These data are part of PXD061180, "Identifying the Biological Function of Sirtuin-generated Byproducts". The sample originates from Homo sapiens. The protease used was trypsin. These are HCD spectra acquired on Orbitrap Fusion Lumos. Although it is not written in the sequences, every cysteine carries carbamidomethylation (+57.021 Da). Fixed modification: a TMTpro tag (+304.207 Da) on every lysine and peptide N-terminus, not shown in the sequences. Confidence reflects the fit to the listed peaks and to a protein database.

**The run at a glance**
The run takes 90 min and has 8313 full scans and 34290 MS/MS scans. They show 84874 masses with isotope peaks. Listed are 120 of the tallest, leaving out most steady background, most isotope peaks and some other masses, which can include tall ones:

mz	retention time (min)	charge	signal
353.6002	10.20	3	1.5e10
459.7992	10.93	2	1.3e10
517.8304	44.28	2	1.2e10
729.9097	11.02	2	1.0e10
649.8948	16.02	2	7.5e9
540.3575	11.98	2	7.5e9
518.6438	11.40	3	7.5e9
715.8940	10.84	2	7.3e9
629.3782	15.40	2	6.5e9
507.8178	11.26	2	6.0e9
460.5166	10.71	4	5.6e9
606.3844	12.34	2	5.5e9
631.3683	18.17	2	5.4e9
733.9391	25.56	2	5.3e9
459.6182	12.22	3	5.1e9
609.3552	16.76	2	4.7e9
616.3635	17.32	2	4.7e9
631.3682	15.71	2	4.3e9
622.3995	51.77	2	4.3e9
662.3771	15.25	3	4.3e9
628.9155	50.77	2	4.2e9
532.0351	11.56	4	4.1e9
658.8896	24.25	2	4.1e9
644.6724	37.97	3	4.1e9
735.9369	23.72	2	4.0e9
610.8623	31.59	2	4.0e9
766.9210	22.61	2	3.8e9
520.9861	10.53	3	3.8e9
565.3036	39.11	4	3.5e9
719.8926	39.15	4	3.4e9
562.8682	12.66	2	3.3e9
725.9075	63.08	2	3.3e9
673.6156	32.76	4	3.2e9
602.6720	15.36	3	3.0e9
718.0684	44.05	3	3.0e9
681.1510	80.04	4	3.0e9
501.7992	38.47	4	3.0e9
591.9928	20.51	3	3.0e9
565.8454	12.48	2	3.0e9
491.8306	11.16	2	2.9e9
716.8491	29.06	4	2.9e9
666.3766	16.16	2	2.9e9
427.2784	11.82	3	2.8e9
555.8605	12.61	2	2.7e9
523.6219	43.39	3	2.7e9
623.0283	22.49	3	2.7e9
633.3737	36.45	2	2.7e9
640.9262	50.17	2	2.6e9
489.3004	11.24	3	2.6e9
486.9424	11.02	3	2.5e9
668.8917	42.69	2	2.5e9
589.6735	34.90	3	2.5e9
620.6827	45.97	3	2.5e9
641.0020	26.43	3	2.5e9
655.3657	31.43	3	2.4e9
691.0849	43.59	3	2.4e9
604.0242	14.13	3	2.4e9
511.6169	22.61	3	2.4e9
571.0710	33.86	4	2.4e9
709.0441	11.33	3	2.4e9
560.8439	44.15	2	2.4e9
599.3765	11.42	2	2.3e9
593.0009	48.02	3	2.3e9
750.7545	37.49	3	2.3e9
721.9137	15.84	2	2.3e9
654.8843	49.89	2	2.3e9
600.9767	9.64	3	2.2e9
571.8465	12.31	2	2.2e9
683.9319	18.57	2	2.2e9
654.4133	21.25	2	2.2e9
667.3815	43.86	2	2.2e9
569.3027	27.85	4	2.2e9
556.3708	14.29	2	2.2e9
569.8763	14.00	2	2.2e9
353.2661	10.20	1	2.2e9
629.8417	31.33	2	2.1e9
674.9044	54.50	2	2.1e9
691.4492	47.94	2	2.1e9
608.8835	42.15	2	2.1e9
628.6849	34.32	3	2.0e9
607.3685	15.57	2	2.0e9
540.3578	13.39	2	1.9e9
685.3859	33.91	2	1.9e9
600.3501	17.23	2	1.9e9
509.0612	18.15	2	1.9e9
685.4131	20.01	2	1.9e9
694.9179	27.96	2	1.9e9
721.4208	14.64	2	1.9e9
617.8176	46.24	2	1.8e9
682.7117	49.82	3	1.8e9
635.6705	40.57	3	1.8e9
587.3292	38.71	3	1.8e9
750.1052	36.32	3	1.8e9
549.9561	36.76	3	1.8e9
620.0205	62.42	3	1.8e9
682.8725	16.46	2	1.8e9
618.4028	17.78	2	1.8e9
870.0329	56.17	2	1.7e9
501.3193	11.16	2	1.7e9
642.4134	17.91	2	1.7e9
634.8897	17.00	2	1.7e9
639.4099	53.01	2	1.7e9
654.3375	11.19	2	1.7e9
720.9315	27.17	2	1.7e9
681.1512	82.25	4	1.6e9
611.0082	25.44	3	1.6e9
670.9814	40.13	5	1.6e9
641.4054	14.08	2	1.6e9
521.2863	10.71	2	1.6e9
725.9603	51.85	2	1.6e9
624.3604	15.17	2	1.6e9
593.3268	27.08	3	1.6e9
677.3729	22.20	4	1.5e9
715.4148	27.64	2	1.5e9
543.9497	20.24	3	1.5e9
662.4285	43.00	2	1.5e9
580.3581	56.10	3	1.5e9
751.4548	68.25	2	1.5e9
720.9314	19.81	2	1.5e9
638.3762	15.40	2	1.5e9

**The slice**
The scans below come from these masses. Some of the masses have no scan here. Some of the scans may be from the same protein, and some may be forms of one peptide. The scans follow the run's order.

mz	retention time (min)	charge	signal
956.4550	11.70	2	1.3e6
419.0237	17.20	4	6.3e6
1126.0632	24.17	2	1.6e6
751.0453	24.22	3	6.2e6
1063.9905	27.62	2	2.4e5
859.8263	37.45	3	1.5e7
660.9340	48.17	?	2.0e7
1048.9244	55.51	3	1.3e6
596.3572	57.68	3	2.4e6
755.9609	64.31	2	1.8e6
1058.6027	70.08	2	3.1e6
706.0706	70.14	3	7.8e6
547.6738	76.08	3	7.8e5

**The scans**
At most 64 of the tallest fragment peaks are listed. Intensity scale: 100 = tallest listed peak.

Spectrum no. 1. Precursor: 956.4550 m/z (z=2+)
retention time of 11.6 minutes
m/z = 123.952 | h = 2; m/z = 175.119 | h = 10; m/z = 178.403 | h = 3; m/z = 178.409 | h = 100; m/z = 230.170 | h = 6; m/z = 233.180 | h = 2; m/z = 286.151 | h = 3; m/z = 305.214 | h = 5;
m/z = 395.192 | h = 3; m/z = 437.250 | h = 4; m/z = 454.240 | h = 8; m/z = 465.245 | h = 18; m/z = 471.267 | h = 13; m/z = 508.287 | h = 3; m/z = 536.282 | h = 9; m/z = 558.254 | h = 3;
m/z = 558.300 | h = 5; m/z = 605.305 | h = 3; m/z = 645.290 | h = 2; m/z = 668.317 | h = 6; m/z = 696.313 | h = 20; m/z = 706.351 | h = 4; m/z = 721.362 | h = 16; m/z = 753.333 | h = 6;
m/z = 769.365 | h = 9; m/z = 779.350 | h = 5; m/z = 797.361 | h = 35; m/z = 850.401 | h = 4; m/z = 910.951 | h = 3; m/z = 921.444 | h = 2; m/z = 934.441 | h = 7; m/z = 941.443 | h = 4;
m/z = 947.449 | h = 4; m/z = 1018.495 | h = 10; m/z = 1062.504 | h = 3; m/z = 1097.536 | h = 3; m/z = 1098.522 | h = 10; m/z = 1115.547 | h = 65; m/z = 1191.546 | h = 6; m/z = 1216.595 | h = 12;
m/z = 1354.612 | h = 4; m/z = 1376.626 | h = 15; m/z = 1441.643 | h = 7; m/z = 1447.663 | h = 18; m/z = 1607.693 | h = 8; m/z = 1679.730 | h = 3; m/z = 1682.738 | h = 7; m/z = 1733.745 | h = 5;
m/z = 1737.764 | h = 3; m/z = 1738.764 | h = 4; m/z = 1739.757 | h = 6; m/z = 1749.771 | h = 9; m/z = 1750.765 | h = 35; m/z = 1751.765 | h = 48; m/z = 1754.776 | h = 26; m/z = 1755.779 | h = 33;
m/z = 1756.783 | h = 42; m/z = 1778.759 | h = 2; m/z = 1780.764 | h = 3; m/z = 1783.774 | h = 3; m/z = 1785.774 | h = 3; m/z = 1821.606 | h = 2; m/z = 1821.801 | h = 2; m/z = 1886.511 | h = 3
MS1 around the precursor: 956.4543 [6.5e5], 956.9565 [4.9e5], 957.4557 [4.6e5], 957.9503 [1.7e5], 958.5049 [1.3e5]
Peak annotations: 175.119 y_1, 471.267 y_4, 558.300 y_5, 721.362 y_6, 850.401 y_7, 921.444 y_8, 1018.495 y_9, 1115.547 y_10, 1216.595 y_11, 1376.626 y_12, 1447.663 y_13, 465.245 b_1, 536.282 b_2, 696.313 b_3, 797.361 b_4, 1062.504 b_7, 1191.546 b_8, 1354.612 b_9, 1441.643 b_10, 286.151 y_2-NH3, 454.240 y_4-NH3, 1097.536 y_10-H2O, 1098.522 y_10-NH3, 779.350 b_4-H2O, 437.250 a_1, 508.287 a_2, 668.317 a_3, 769.365 a_4, 947.449 precursor-H2O++, 395.192 internal PPAE, 558.254 internal PPAEY, 645.290 internal PPAEYS, 305.214 intact tag
Ranking:
1. CACTPPAEYSPAQR [99%]
From: Latent-transforming growth factor beta-binding protein 3 (LTBP3, Q9NS15)

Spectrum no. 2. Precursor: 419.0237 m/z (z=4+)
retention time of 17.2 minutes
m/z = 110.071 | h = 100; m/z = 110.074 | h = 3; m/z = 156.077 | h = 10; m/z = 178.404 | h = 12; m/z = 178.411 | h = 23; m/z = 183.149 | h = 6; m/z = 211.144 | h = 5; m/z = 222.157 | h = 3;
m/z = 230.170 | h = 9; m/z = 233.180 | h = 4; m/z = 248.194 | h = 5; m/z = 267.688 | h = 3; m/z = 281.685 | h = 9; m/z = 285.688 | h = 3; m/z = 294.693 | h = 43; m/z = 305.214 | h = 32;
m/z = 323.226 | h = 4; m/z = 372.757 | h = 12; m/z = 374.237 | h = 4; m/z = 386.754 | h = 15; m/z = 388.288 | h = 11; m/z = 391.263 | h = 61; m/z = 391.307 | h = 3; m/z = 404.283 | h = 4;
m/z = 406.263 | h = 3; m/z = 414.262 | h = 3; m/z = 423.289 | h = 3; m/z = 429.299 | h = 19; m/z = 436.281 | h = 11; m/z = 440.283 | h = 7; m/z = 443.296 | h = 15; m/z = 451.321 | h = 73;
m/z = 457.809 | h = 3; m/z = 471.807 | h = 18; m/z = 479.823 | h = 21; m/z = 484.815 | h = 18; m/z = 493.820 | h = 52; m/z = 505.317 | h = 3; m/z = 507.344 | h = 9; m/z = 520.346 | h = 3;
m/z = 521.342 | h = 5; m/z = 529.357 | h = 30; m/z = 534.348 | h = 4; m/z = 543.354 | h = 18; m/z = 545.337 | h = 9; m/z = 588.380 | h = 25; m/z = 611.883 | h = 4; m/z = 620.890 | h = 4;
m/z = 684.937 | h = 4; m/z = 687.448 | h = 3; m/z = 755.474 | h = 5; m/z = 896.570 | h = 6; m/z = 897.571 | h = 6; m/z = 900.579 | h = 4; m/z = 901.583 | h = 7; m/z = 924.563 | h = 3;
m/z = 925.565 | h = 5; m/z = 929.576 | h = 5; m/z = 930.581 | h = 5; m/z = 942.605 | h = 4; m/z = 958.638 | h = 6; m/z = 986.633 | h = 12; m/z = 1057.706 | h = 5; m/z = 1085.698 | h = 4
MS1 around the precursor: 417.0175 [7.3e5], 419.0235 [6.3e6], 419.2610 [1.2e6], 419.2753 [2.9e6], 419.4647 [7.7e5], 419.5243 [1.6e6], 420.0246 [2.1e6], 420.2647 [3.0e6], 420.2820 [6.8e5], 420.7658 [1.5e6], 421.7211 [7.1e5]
Peak annotations: 451.321 y_1, 588.380 y_2, 294.693 y_2++, 687.448 y_3, 901.583 y_5, 406.263 b_1, 281.685 b_2++, 386.754 b_4++, 443.296 b_5++, 986.633 b_6, 493.820 b_6++, 1085.698 b_7, 543.354 b_7++, 611.883 b_8++, 545.337 b_2-NH3, 755.474 b_4-NH3, 484.815 b_6-H2O++, 534.348 b_7-H2O++, 958.638 a_6, 1057.706 a_7, 183.149 internal PI-CO, 211.144 internal PI, 110.071 immonium H, 305.214 intact tag
Ranking:
1. TRPIITVHK [99%]
From: Host cell factor 1 (HCFC1, P51610)

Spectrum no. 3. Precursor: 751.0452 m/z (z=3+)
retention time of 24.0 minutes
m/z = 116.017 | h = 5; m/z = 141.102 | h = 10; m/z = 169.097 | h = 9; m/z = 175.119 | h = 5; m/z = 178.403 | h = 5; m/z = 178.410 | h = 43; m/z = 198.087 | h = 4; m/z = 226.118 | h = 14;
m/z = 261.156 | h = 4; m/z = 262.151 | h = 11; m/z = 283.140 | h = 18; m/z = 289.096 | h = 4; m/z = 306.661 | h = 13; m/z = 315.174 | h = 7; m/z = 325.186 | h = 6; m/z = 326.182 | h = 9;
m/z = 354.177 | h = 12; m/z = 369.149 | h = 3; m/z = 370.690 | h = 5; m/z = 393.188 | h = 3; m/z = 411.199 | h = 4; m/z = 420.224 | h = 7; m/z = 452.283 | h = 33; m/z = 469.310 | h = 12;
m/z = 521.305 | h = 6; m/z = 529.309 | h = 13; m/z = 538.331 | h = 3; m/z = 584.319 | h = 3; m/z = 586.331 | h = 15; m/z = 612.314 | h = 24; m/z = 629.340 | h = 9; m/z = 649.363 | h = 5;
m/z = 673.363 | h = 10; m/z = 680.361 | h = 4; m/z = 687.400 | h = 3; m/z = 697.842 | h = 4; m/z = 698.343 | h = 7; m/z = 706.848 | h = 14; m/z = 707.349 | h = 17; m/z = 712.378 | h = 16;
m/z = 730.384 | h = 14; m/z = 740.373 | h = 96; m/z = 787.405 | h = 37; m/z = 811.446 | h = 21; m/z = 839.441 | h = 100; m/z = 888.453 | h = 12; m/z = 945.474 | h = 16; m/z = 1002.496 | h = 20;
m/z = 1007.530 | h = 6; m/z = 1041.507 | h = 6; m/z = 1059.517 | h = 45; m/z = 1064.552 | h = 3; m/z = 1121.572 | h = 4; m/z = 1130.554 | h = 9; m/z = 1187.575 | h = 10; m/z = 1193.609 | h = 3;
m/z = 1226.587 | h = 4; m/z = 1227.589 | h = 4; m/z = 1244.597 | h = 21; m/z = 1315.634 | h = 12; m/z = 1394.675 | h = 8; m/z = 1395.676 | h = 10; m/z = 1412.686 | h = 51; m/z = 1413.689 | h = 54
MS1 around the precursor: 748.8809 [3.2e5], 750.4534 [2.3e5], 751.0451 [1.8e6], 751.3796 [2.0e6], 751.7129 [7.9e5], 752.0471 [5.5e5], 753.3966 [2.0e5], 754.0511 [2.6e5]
Peak annotations: 175.119 y_1, 262.151 y_2, 529.309 y_5, 586.331 y_6, 673.363 y_7, 730.384 y_8, 787.405 y_9, 888.453 y_10, 945.474 y_11, 1002.496 y_12, 1059.517 y_13, 1130.554 y_14, 1187.575 y_15, 1244.597 y_16, 1315.634 y_17, 1412.686 y_18, 706.848 y_18++, 452.283 b_1, 612.314 b_2, 740.373 b_3, 839.441 b_4, 1007.530 b_6, 1064.552 b_7, 1121.572 b_8, 1041.507 y_13-H2O, 1226.587 y_16-H2O, 1394.675 y_18-H2O, 697.842 y_18-H2O++, 584.319 a_2, 712.378 a_3, 811.446 a_4, 141.102 internal PA-CO, 169.097 internal PA, 226.118 internal PAG, 283.140 internal PAGG, 289.096 internal CQ, 325.186 internal QVP, 354.177 internal PAGGA, 411.199 internal PAGGAG, 698.343 y_18-H2O++ isotope, 707.349 y_18++ isotope, 1227.589 y_16-H2O isotope, 1395.676 y_18-H2O isotope, 1413.689 y_18 isotope
Ranking:
1. FCQVPAGGAGGGTGGSGPGLSR [99%]
From: Latent-transforming growth factor beta-binding protein 3 (LTBP3, Q9NS15)

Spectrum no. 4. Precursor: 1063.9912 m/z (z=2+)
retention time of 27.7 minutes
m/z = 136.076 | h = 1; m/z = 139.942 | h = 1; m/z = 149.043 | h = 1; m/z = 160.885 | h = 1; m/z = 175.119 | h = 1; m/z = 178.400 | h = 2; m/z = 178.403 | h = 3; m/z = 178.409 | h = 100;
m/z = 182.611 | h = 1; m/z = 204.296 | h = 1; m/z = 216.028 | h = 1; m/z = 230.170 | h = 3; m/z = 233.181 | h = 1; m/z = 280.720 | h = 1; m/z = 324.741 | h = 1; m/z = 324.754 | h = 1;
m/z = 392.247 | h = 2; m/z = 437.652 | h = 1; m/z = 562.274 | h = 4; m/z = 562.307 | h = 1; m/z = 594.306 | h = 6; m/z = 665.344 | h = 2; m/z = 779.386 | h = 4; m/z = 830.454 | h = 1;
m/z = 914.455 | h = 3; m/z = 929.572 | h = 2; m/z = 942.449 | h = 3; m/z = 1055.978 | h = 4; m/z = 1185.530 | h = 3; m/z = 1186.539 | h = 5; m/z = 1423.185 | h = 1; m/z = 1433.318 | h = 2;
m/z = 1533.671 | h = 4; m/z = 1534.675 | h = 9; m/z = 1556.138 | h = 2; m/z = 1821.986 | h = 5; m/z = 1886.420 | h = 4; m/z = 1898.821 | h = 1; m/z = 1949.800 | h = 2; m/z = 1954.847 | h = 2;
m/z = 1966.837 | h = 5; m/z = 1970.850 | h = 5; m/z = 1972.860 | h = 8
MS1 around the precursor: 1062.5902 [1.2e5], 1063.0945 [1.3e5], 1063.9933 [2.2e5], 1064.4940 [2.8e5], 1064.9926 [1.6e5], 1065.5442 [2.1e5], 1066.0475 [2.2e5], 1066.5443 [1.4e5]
Peak annotations: 175.119 y_1, 562.274 y_4, 1185.530 y_9, 1533.671 y_12, 392.247 b_1, 594.306 b_3, 665.344 b_4, 779.386 b_5, 942.449 b_6, 914.455 a_6, 136.076 immonium Y
Ranking:
1. SSDANYPAYYESWNR [90%]
From: Histone-lysine N-methyltransferase SETD1A (SETD1A, O15047)

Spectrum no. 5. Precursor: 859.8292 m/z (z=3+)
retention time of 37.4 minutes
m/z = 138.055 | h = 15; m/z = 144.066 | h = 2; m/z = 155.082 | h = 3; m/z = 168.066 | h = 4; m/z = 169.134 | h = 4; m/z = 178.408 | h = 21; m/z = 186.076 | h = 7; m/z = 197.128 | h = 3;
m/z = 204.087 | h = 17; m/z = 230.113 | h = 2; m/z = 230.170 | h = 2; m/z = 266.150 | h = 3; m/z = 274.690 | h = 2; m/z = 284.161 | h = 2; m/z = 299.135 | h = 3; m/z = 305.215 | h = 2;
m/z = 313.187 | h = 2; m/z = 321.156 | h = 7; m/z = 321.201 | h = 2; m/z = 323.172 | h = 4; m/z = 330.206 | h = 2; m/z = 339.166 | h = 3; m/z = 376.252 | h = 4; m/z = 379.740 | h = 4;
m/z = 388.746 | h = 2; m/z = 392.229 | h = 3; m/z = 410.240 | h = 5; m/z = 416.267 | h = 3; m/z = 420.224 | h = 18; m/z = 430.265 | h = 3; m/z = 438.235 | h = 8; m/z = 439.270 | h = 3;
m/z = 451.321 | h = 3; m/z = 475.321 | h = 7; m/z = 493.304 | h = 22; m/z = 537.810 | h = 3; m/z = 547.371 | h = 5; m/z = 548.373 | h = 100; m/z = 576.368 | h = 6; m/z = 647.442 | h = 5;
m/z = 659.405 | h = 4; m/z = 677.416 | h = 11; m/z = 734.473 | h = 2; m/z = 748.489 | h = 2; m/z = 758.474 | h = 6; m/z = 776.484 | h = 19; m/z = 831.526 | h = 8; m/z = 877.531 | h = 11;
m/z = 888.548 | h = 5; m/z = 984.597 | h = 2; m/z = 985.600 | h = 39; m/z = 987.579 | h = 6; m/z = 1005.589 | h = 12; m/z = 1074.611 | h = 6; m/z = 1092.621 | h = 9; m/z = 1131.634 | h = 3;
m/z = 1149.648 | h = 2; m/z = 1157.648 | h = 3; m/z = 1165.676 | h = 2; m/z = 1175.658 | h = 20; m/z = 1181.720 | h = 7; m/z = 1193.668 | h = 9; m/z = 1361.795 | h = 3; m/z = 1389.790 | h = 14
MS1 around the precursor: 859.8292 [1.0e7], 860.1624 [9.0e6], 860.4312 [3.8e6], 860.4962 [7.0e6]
Peak annotations: no ion series assigned
Ranking: unidentified

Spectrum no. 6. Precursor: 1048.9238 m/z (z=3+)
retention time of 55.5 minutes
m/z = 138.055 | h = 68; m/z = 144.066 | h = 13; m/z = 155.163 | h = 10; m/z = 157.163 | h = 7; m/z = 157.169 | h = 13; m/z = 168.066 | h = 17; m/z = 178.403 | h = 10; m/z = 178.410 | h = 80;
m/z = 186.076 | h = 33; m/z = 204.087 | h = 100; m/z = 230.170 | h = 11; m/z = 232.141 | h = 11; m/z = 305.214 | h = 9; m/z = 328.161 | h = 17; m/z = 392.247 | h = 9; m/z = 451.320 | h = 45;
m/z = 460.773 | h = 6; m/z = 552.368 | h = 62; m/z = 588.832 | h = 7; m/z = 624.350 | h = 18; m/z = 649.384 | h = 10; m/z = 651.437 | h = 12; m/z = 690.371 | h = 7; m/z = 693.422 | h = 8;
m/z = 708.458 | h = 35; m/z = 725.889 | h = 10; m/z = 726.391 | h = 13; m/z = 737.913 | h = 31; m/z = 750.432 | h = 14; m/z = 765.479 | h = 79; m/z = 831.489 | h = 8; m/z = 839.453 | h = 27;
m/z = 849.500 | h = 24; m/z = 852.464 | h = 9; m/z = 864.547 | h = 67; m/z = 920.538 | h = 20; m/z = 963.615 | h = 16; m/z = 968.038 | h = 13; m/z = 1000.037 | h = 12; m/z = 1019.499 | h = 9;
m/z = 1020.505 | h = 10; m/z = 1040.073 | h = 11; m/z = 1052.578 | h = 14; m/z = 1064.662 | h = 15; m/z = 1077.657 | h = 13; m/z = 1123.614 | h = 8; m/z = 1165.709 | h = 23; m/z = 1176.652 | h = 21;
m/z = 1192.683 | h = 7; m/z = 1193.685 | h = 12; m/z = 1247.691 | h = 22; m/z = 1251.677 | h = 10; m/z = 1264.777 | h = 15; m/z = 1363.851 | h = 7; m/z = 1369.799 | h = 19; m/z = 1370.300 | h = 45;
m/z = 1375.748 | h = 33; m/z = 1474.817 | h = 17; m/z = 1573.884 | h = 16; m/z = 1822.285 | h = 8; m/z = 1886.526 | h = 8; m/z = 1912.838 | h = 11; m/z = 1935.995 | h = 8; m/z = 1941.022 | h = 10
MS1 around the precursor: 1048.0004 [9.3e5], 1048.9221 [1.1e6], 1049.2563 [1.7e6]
Peak annotations: 451.320 y_1, 552.368 y_2, 651.437 y_3, 708.458 y_4, 765.479 y_5, 864.547 y_6, 963.615 y_7, 1064.662 y_8, 1165.709 y_9, 1264.777 y_10, 1363.851 y_11, 392.247 b_1, 649.384 b_4, 750.432 b_5, 849.500 b_6, 920.538 b_7, 1176.652 b_9, 1247.691 b_10, 1375.748 b_11, 1474.817 b_12, 1573.884 b_13, 831.489 b_6-H2O, 138.055 oxonium HexNAc fragment, 144.066 oxonium HexNAc fragment, 168.066 oxonium HexNAc-2H2O, 186.076 oxonium HexNAc-H2O, 204.087 oxonium HexNAc, 1369.799 Y0++, 328.161 internal AQQ, 305.214 intact tag, 1370.300 Y0++ isotope
Ranking:
1. SGTVTVAQQAQVVTTVVGGVTK with O-linked sugar of composition HexNAc2 (+406.159 Da); the site is not settled [90%]
From: Host cell factor 1 (HCFC1, P51610)

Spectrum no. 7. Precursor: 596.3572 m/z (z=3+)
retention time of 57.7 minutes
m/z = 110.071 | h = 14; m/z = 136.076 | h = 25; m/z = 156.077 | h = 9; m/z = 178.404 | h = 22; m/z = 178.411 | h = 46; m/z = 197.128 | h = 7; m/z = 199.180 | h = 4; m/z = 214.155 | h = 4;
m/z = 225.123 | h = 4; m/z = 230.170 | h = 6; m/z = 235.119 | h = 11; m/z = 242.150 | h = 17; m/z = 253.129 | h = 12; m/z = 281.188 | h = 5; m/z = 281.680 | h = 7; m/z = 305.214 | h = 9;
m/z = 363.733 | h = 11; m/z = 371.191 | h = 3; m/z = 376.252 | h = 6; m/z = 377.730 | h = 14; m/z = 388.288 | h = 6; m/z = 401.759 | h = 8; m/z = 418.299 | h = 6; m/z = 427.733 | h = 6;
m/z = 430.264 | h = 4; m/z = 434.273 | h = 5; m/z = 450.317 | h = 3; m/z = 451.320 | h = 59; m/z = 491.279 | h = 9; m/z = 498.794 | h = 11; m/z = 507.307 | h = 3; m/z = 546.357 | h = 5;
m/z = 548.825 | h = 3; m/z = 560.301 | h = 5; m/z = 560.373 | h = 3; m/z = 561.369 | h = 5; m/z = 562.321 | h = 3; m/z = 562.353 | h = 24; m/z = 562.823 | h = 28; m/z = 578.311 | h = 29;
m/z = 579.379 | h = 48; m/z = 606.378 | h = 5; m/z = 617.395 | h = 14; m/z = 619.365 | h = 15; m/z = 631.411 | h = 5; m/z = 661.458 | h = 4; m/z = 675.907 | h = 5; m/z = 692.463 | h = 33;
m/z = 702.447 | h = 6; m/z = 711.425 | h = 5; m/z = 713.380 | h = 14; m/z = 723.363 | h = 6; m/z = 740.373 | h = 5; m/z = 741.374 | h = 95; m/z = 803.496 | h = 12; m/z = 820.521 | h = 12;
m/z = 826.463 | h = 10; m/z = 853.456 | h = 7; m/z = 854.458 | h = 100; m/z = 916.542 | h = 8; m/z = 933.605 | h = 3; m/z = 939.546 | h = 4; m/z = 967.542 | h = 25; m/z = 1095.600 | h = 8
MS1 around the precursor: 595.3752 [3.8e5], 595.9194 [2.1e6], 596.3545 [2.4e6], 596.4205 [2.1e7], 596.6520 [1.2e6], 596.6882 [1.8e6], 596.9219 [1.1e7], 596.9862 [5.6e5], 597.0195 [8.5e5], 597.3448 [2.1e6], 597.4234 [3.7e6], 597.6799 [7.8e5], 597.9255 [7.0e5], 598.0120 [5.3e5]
Peak annotations: 451.320 y_1, 579.379 y_2, 692.463 y_3, 820.521 y_4, 933.605 y_5, 376.252 b_1, 491.279 b_2, 578.311 b_3, 741.374 b_4, 854.458 b_5, 967.542 b_6, 1095.600 b_7, 561.369 y_2-H2O, 562.353 y_2-NH3, 281.680 y_2-NH3++, 803.496 y_4-NH3, 560.301 b_3-H2O, 723.363 b_4-H2O, 713.380 a_4, 826.463 a_5, 939.546 a_6, 214.155 internal LQ-CO, 242.150 internal LQ, 136.076 immonium Y, 305.214 intact tag
Ranking:
1. ADSYLLQLQK [99%]
From: Host cell factor 1 (HCFC1, P51610)

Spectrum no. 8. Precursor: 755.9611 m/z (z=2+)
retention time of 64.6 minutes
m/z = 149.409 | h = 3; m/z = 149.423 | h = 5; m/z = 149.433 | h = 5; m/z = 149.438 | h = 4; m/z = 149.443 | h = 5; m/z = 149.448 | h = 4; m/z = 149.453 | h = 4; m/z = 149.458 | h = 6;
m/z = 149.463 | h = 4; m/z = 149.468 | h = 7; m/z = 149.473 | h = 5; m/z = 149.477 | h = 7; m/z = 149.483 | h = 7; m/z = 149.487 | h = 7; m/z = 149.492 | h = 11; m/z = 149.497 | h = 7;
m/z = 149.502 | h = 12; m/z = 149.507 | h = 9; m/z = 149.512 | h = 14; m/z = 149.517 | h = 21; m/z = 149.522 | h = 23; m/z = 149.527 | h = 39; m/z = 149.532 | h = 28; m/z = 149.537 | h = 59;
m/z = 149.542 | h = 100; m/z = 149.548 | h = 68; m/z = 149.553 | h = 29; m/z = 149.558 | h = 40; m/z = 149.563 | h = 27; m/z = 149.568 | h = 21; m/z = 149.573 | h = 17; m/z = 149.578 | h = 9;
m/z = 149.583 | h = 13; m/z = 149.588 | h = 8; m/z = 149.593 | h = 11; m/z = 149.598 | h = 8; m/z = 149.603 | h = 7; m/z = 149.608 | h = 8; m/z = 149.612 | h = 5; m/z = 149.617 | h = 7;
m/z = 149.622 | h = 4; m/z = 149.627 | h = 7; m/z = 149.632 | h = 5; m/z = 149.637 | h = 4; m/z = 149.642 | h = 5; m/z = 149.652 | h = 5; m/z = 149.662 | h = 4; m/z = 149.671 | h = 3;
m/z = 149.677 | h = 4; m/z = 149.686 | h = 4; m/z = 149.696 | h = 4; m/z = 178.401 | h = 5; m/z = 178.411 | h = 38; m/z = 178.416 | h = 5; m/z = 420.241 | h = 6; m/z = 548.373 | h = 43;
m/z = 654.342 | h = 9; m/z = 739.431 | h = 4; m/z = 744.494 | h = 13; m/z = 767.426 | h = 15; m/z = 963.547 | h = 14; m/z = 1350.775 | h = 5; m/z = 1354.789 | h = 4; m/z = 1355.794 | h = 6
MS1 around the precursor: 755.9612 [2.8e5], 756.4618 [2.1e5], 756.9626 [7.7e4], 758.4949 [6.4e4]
Peak annotations: 548.373 y_2, 744.494 y_4, 420.241 b_1, 654.342 b_3, 767.426 b_4, 963.547 b_6, 739.431 a_4
Ranking:
1. DFSLPVPK [90%]
From: Histone-lysine N-methyltransferase SETD1A (SETD1A, O15047)

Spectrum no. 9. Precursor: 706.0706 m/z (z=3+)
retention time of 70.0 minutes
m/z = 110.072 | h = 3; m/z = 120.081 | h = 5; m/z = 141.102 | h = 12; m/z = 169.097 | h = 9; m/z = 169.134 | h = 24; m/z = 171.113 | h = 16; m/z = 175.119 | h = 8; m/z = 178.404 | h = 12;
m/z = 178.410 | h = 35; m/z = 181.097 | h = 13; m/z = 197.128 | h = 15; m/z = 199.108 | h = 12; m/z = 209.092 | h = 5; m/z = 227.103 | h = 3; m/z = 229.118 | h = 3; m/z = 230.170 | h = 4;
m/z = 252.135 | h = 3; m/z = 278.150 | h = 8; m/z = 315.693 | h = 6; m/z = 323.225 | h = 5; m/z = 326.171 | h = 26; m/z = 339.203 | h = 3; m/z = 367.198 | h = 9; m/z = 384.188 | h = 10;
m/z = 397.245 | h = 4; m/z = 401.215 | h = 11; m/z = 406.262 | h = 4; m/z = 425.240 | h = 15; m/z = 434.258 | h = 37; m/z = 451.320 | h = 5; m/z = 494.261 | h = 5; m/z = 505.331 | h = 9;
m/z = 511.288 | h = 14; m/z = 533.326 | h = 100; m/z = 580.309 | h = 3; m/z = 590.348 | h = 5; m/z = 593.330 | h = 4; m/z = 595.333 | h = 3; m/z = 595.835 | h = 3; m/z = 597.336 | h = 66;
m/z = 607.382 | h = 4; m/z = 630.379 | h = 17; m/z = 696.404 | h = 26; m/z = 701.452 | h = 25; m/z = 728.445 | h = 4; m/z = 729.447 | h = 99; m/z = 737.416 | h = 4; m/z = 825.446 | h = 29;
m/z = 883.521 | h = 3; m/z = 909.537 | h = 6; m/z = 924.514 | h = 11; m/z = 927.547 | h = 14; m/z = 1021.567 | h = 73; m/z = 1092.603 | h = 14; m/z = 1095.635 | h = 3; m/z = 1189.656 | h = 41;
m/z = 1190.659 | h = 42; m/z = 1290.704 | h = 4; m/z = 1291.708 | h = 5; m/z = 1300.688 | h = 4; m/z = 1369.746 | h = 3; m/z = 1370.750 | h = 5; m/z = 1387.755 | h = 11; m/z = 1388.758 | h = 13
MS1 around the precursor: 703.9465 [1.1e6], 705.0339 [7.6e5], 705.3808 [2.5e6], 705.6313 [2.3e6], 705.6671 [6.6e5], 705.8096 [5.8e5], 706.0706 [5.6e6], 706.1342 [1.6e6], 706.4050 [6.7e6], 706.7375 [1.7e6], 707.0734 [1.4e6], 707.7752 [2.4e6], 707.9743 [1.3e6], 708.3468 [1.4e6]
Peak annotations: 175.119 y_1, 401.215 y_3, 597.336 y_5, 696.404 y_6, 825.446 y_7, 924.514 y_8, 1021.567 y_9, 511.288 y_9++, 1092.603 y_10, 1189.656 y_11, 595.333 y_11++, 1290.704 y_12, 1387.755 y_13, 434.258 b_1, 533.326 b_2, 630.379 b_3, 729.447 b_4, 927.547 b_6, 1095.635 b_8, 384.188 y_3-NH3, 580.309 y_5-NH3, 1369.746 y_13-H2O, 909.537 b_6-H2O, 406.262 a_1, 505.331 a_2, 701.452 a_4, 141.102 internal PA-CO, 169.097 internal PA, 169.134 internal VP-CO, 171.113 internal PT-CO, 181.097 internal PT-H2O, 197.128 internal VP, 199.108 internal PT, 209.092 internal PE-H2O, 227.103 internal PE, 229.118 internal VE, 326.171 internal PVE, 367.198 internal PTPA, 425.240 internal PVEV, 494.261 internal PAPVE, 593.330 internal PAPVEV, 595.835 y_11++ isotope, 1190.659 y_11 isotope, 1291.708 y_12 isotope, 1388.758 y_13 isotope
Ranking:
1. EVPVPTPAPVEVPVPER [99%]
From: Histone-lysine N-methyltransferase SETD1A (SETD1A, O15047)

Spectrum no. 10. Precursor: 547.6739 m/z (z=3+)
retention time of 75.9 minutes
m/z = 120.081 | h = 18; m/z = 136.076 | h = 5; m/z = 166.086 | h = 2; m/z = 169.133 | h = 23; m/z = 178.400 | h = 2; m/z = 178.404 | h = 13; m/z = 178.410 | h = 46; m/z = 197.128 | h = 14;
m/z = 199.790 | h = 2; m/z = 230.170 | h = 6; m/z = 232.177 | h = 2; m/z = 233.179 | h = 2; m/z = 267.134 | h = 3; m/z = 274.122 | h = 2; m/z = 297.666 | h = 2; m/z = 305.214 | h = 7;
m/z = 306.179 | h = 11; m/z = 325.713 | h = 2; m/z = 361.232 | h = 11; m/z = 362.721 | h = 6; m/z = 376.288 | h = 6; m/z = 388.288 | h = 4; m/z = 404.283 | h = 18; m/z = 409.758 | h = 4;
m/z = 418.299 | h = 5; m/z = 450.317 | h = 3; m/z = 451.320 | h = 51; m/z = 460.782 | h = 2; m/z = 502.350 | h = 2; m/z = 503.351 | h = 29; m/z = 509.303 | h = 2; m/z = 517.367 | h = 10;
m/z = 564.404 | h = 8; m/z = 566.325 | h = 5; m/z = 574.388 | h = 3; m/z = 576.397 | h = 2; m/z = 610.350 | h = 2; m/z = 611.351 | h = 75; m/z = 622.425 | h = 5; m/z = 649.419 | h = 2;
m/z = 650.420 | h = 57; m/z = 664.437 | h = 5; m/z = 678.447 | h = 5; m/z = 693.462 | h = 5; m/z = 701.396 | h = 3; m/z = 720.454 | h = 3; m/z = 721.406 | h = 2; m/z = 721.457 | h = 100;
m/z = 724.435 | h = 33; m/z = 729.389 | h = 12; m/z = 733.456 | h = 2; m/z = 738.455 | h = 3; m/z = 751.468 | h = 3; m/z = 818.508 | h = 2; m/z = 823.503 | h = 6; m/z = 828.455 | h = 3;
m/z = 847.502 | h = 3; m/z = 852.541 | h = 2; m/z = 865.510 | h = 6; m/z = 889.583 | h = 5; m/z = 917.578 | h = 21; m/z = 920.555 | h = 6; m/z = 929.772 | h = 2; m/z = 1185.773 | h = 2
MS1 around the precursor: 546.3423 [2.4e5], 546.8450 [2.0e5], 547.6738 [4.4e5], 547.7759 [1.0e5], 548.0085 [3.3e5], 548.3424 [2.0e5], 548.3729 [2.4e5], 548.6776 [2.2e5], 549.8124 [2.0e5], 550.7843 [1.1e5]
Peak annotations: 451.320 y_1, 611.351 y_2, 306.179 y_2++, 724.435 y_3, 362.721 y_3++, 823.503 y_4, 920.555 y_5, 460.782 y_5++, 404.283 b_1, 503.351 b_2, 650.420 b_3, 721.457 b_4, 818.508 b_5, 917.578 b_6, 297.666 y_2-NH3++, 376.288 a_1, 622.425 a_3, 693.462 a_4, 889.583 a_6, 169.133 internal PV-CO, 197.128 internal PV, 274.122 internal IC, 120.081 immonium F, 305.214 intact tag
Ranking:
1. VVFAPVICK [99%]
From: Latent-transforming growth factor beta-binding protein 3 (LTBP3, Q9NS15)

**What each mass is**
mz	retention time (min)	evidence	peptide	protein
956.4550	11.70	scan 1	CACTPPAEYSPAQR	LTBP3
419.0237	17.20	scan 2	TRPIITVHK	HCFC1
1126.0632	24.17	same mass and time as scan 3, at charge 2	FCQVPAGGAGGGTGGSGPGLSR	LTBP3
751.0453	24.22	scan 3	FCQVPAGGAGGGTGGSGPGLSR	LTBP3
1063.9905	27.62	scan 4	SSDANYPAYYESWNR	SETD1A
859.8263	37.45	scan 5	no label	-
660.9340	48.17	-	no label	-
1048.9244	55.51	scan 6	SGTVTVAQQAQVVTTVVGGVTK and O-linked sugar of composition HexNAc2 (+406.159 Da), position not fixed by the fragments	HCFC1
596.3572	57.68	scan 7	ADSYLLQLQK	HCFC1
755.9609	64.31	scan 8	DFSLPVPK	SETD1A
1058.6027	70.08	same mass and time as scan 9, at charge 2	EVPVPTPAPVEVPVPER	SETD1A
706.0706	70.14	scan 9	EVPVPTPAPVEVPVPER	SETD1A
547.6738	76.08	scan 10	VVFAPVICK	LTBP3

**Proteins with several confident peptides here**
- Scans 1, 3 and 10: 3 peptides of Latent-transforming growth factor beta-binding protein 3 (LTBP3, Q9NS15). These scans cover residues 64-72, 139-160 and 1060-1073 of its 1303 residues.
- Scans 2, 6 and 7: 3 peptides of Host cell factor 1 (HCFC1, P51610). These scans cover residues 390-399 and 629-659 of its 2035 residues.
- Scans 4, 8 and 9: 3 peptides of Histone-lysine N-methyltransferase SETD1A (SETD1A, O15047). These scans cover residues 73-80, 361-375 and 1083-1099 of its 1707 residues.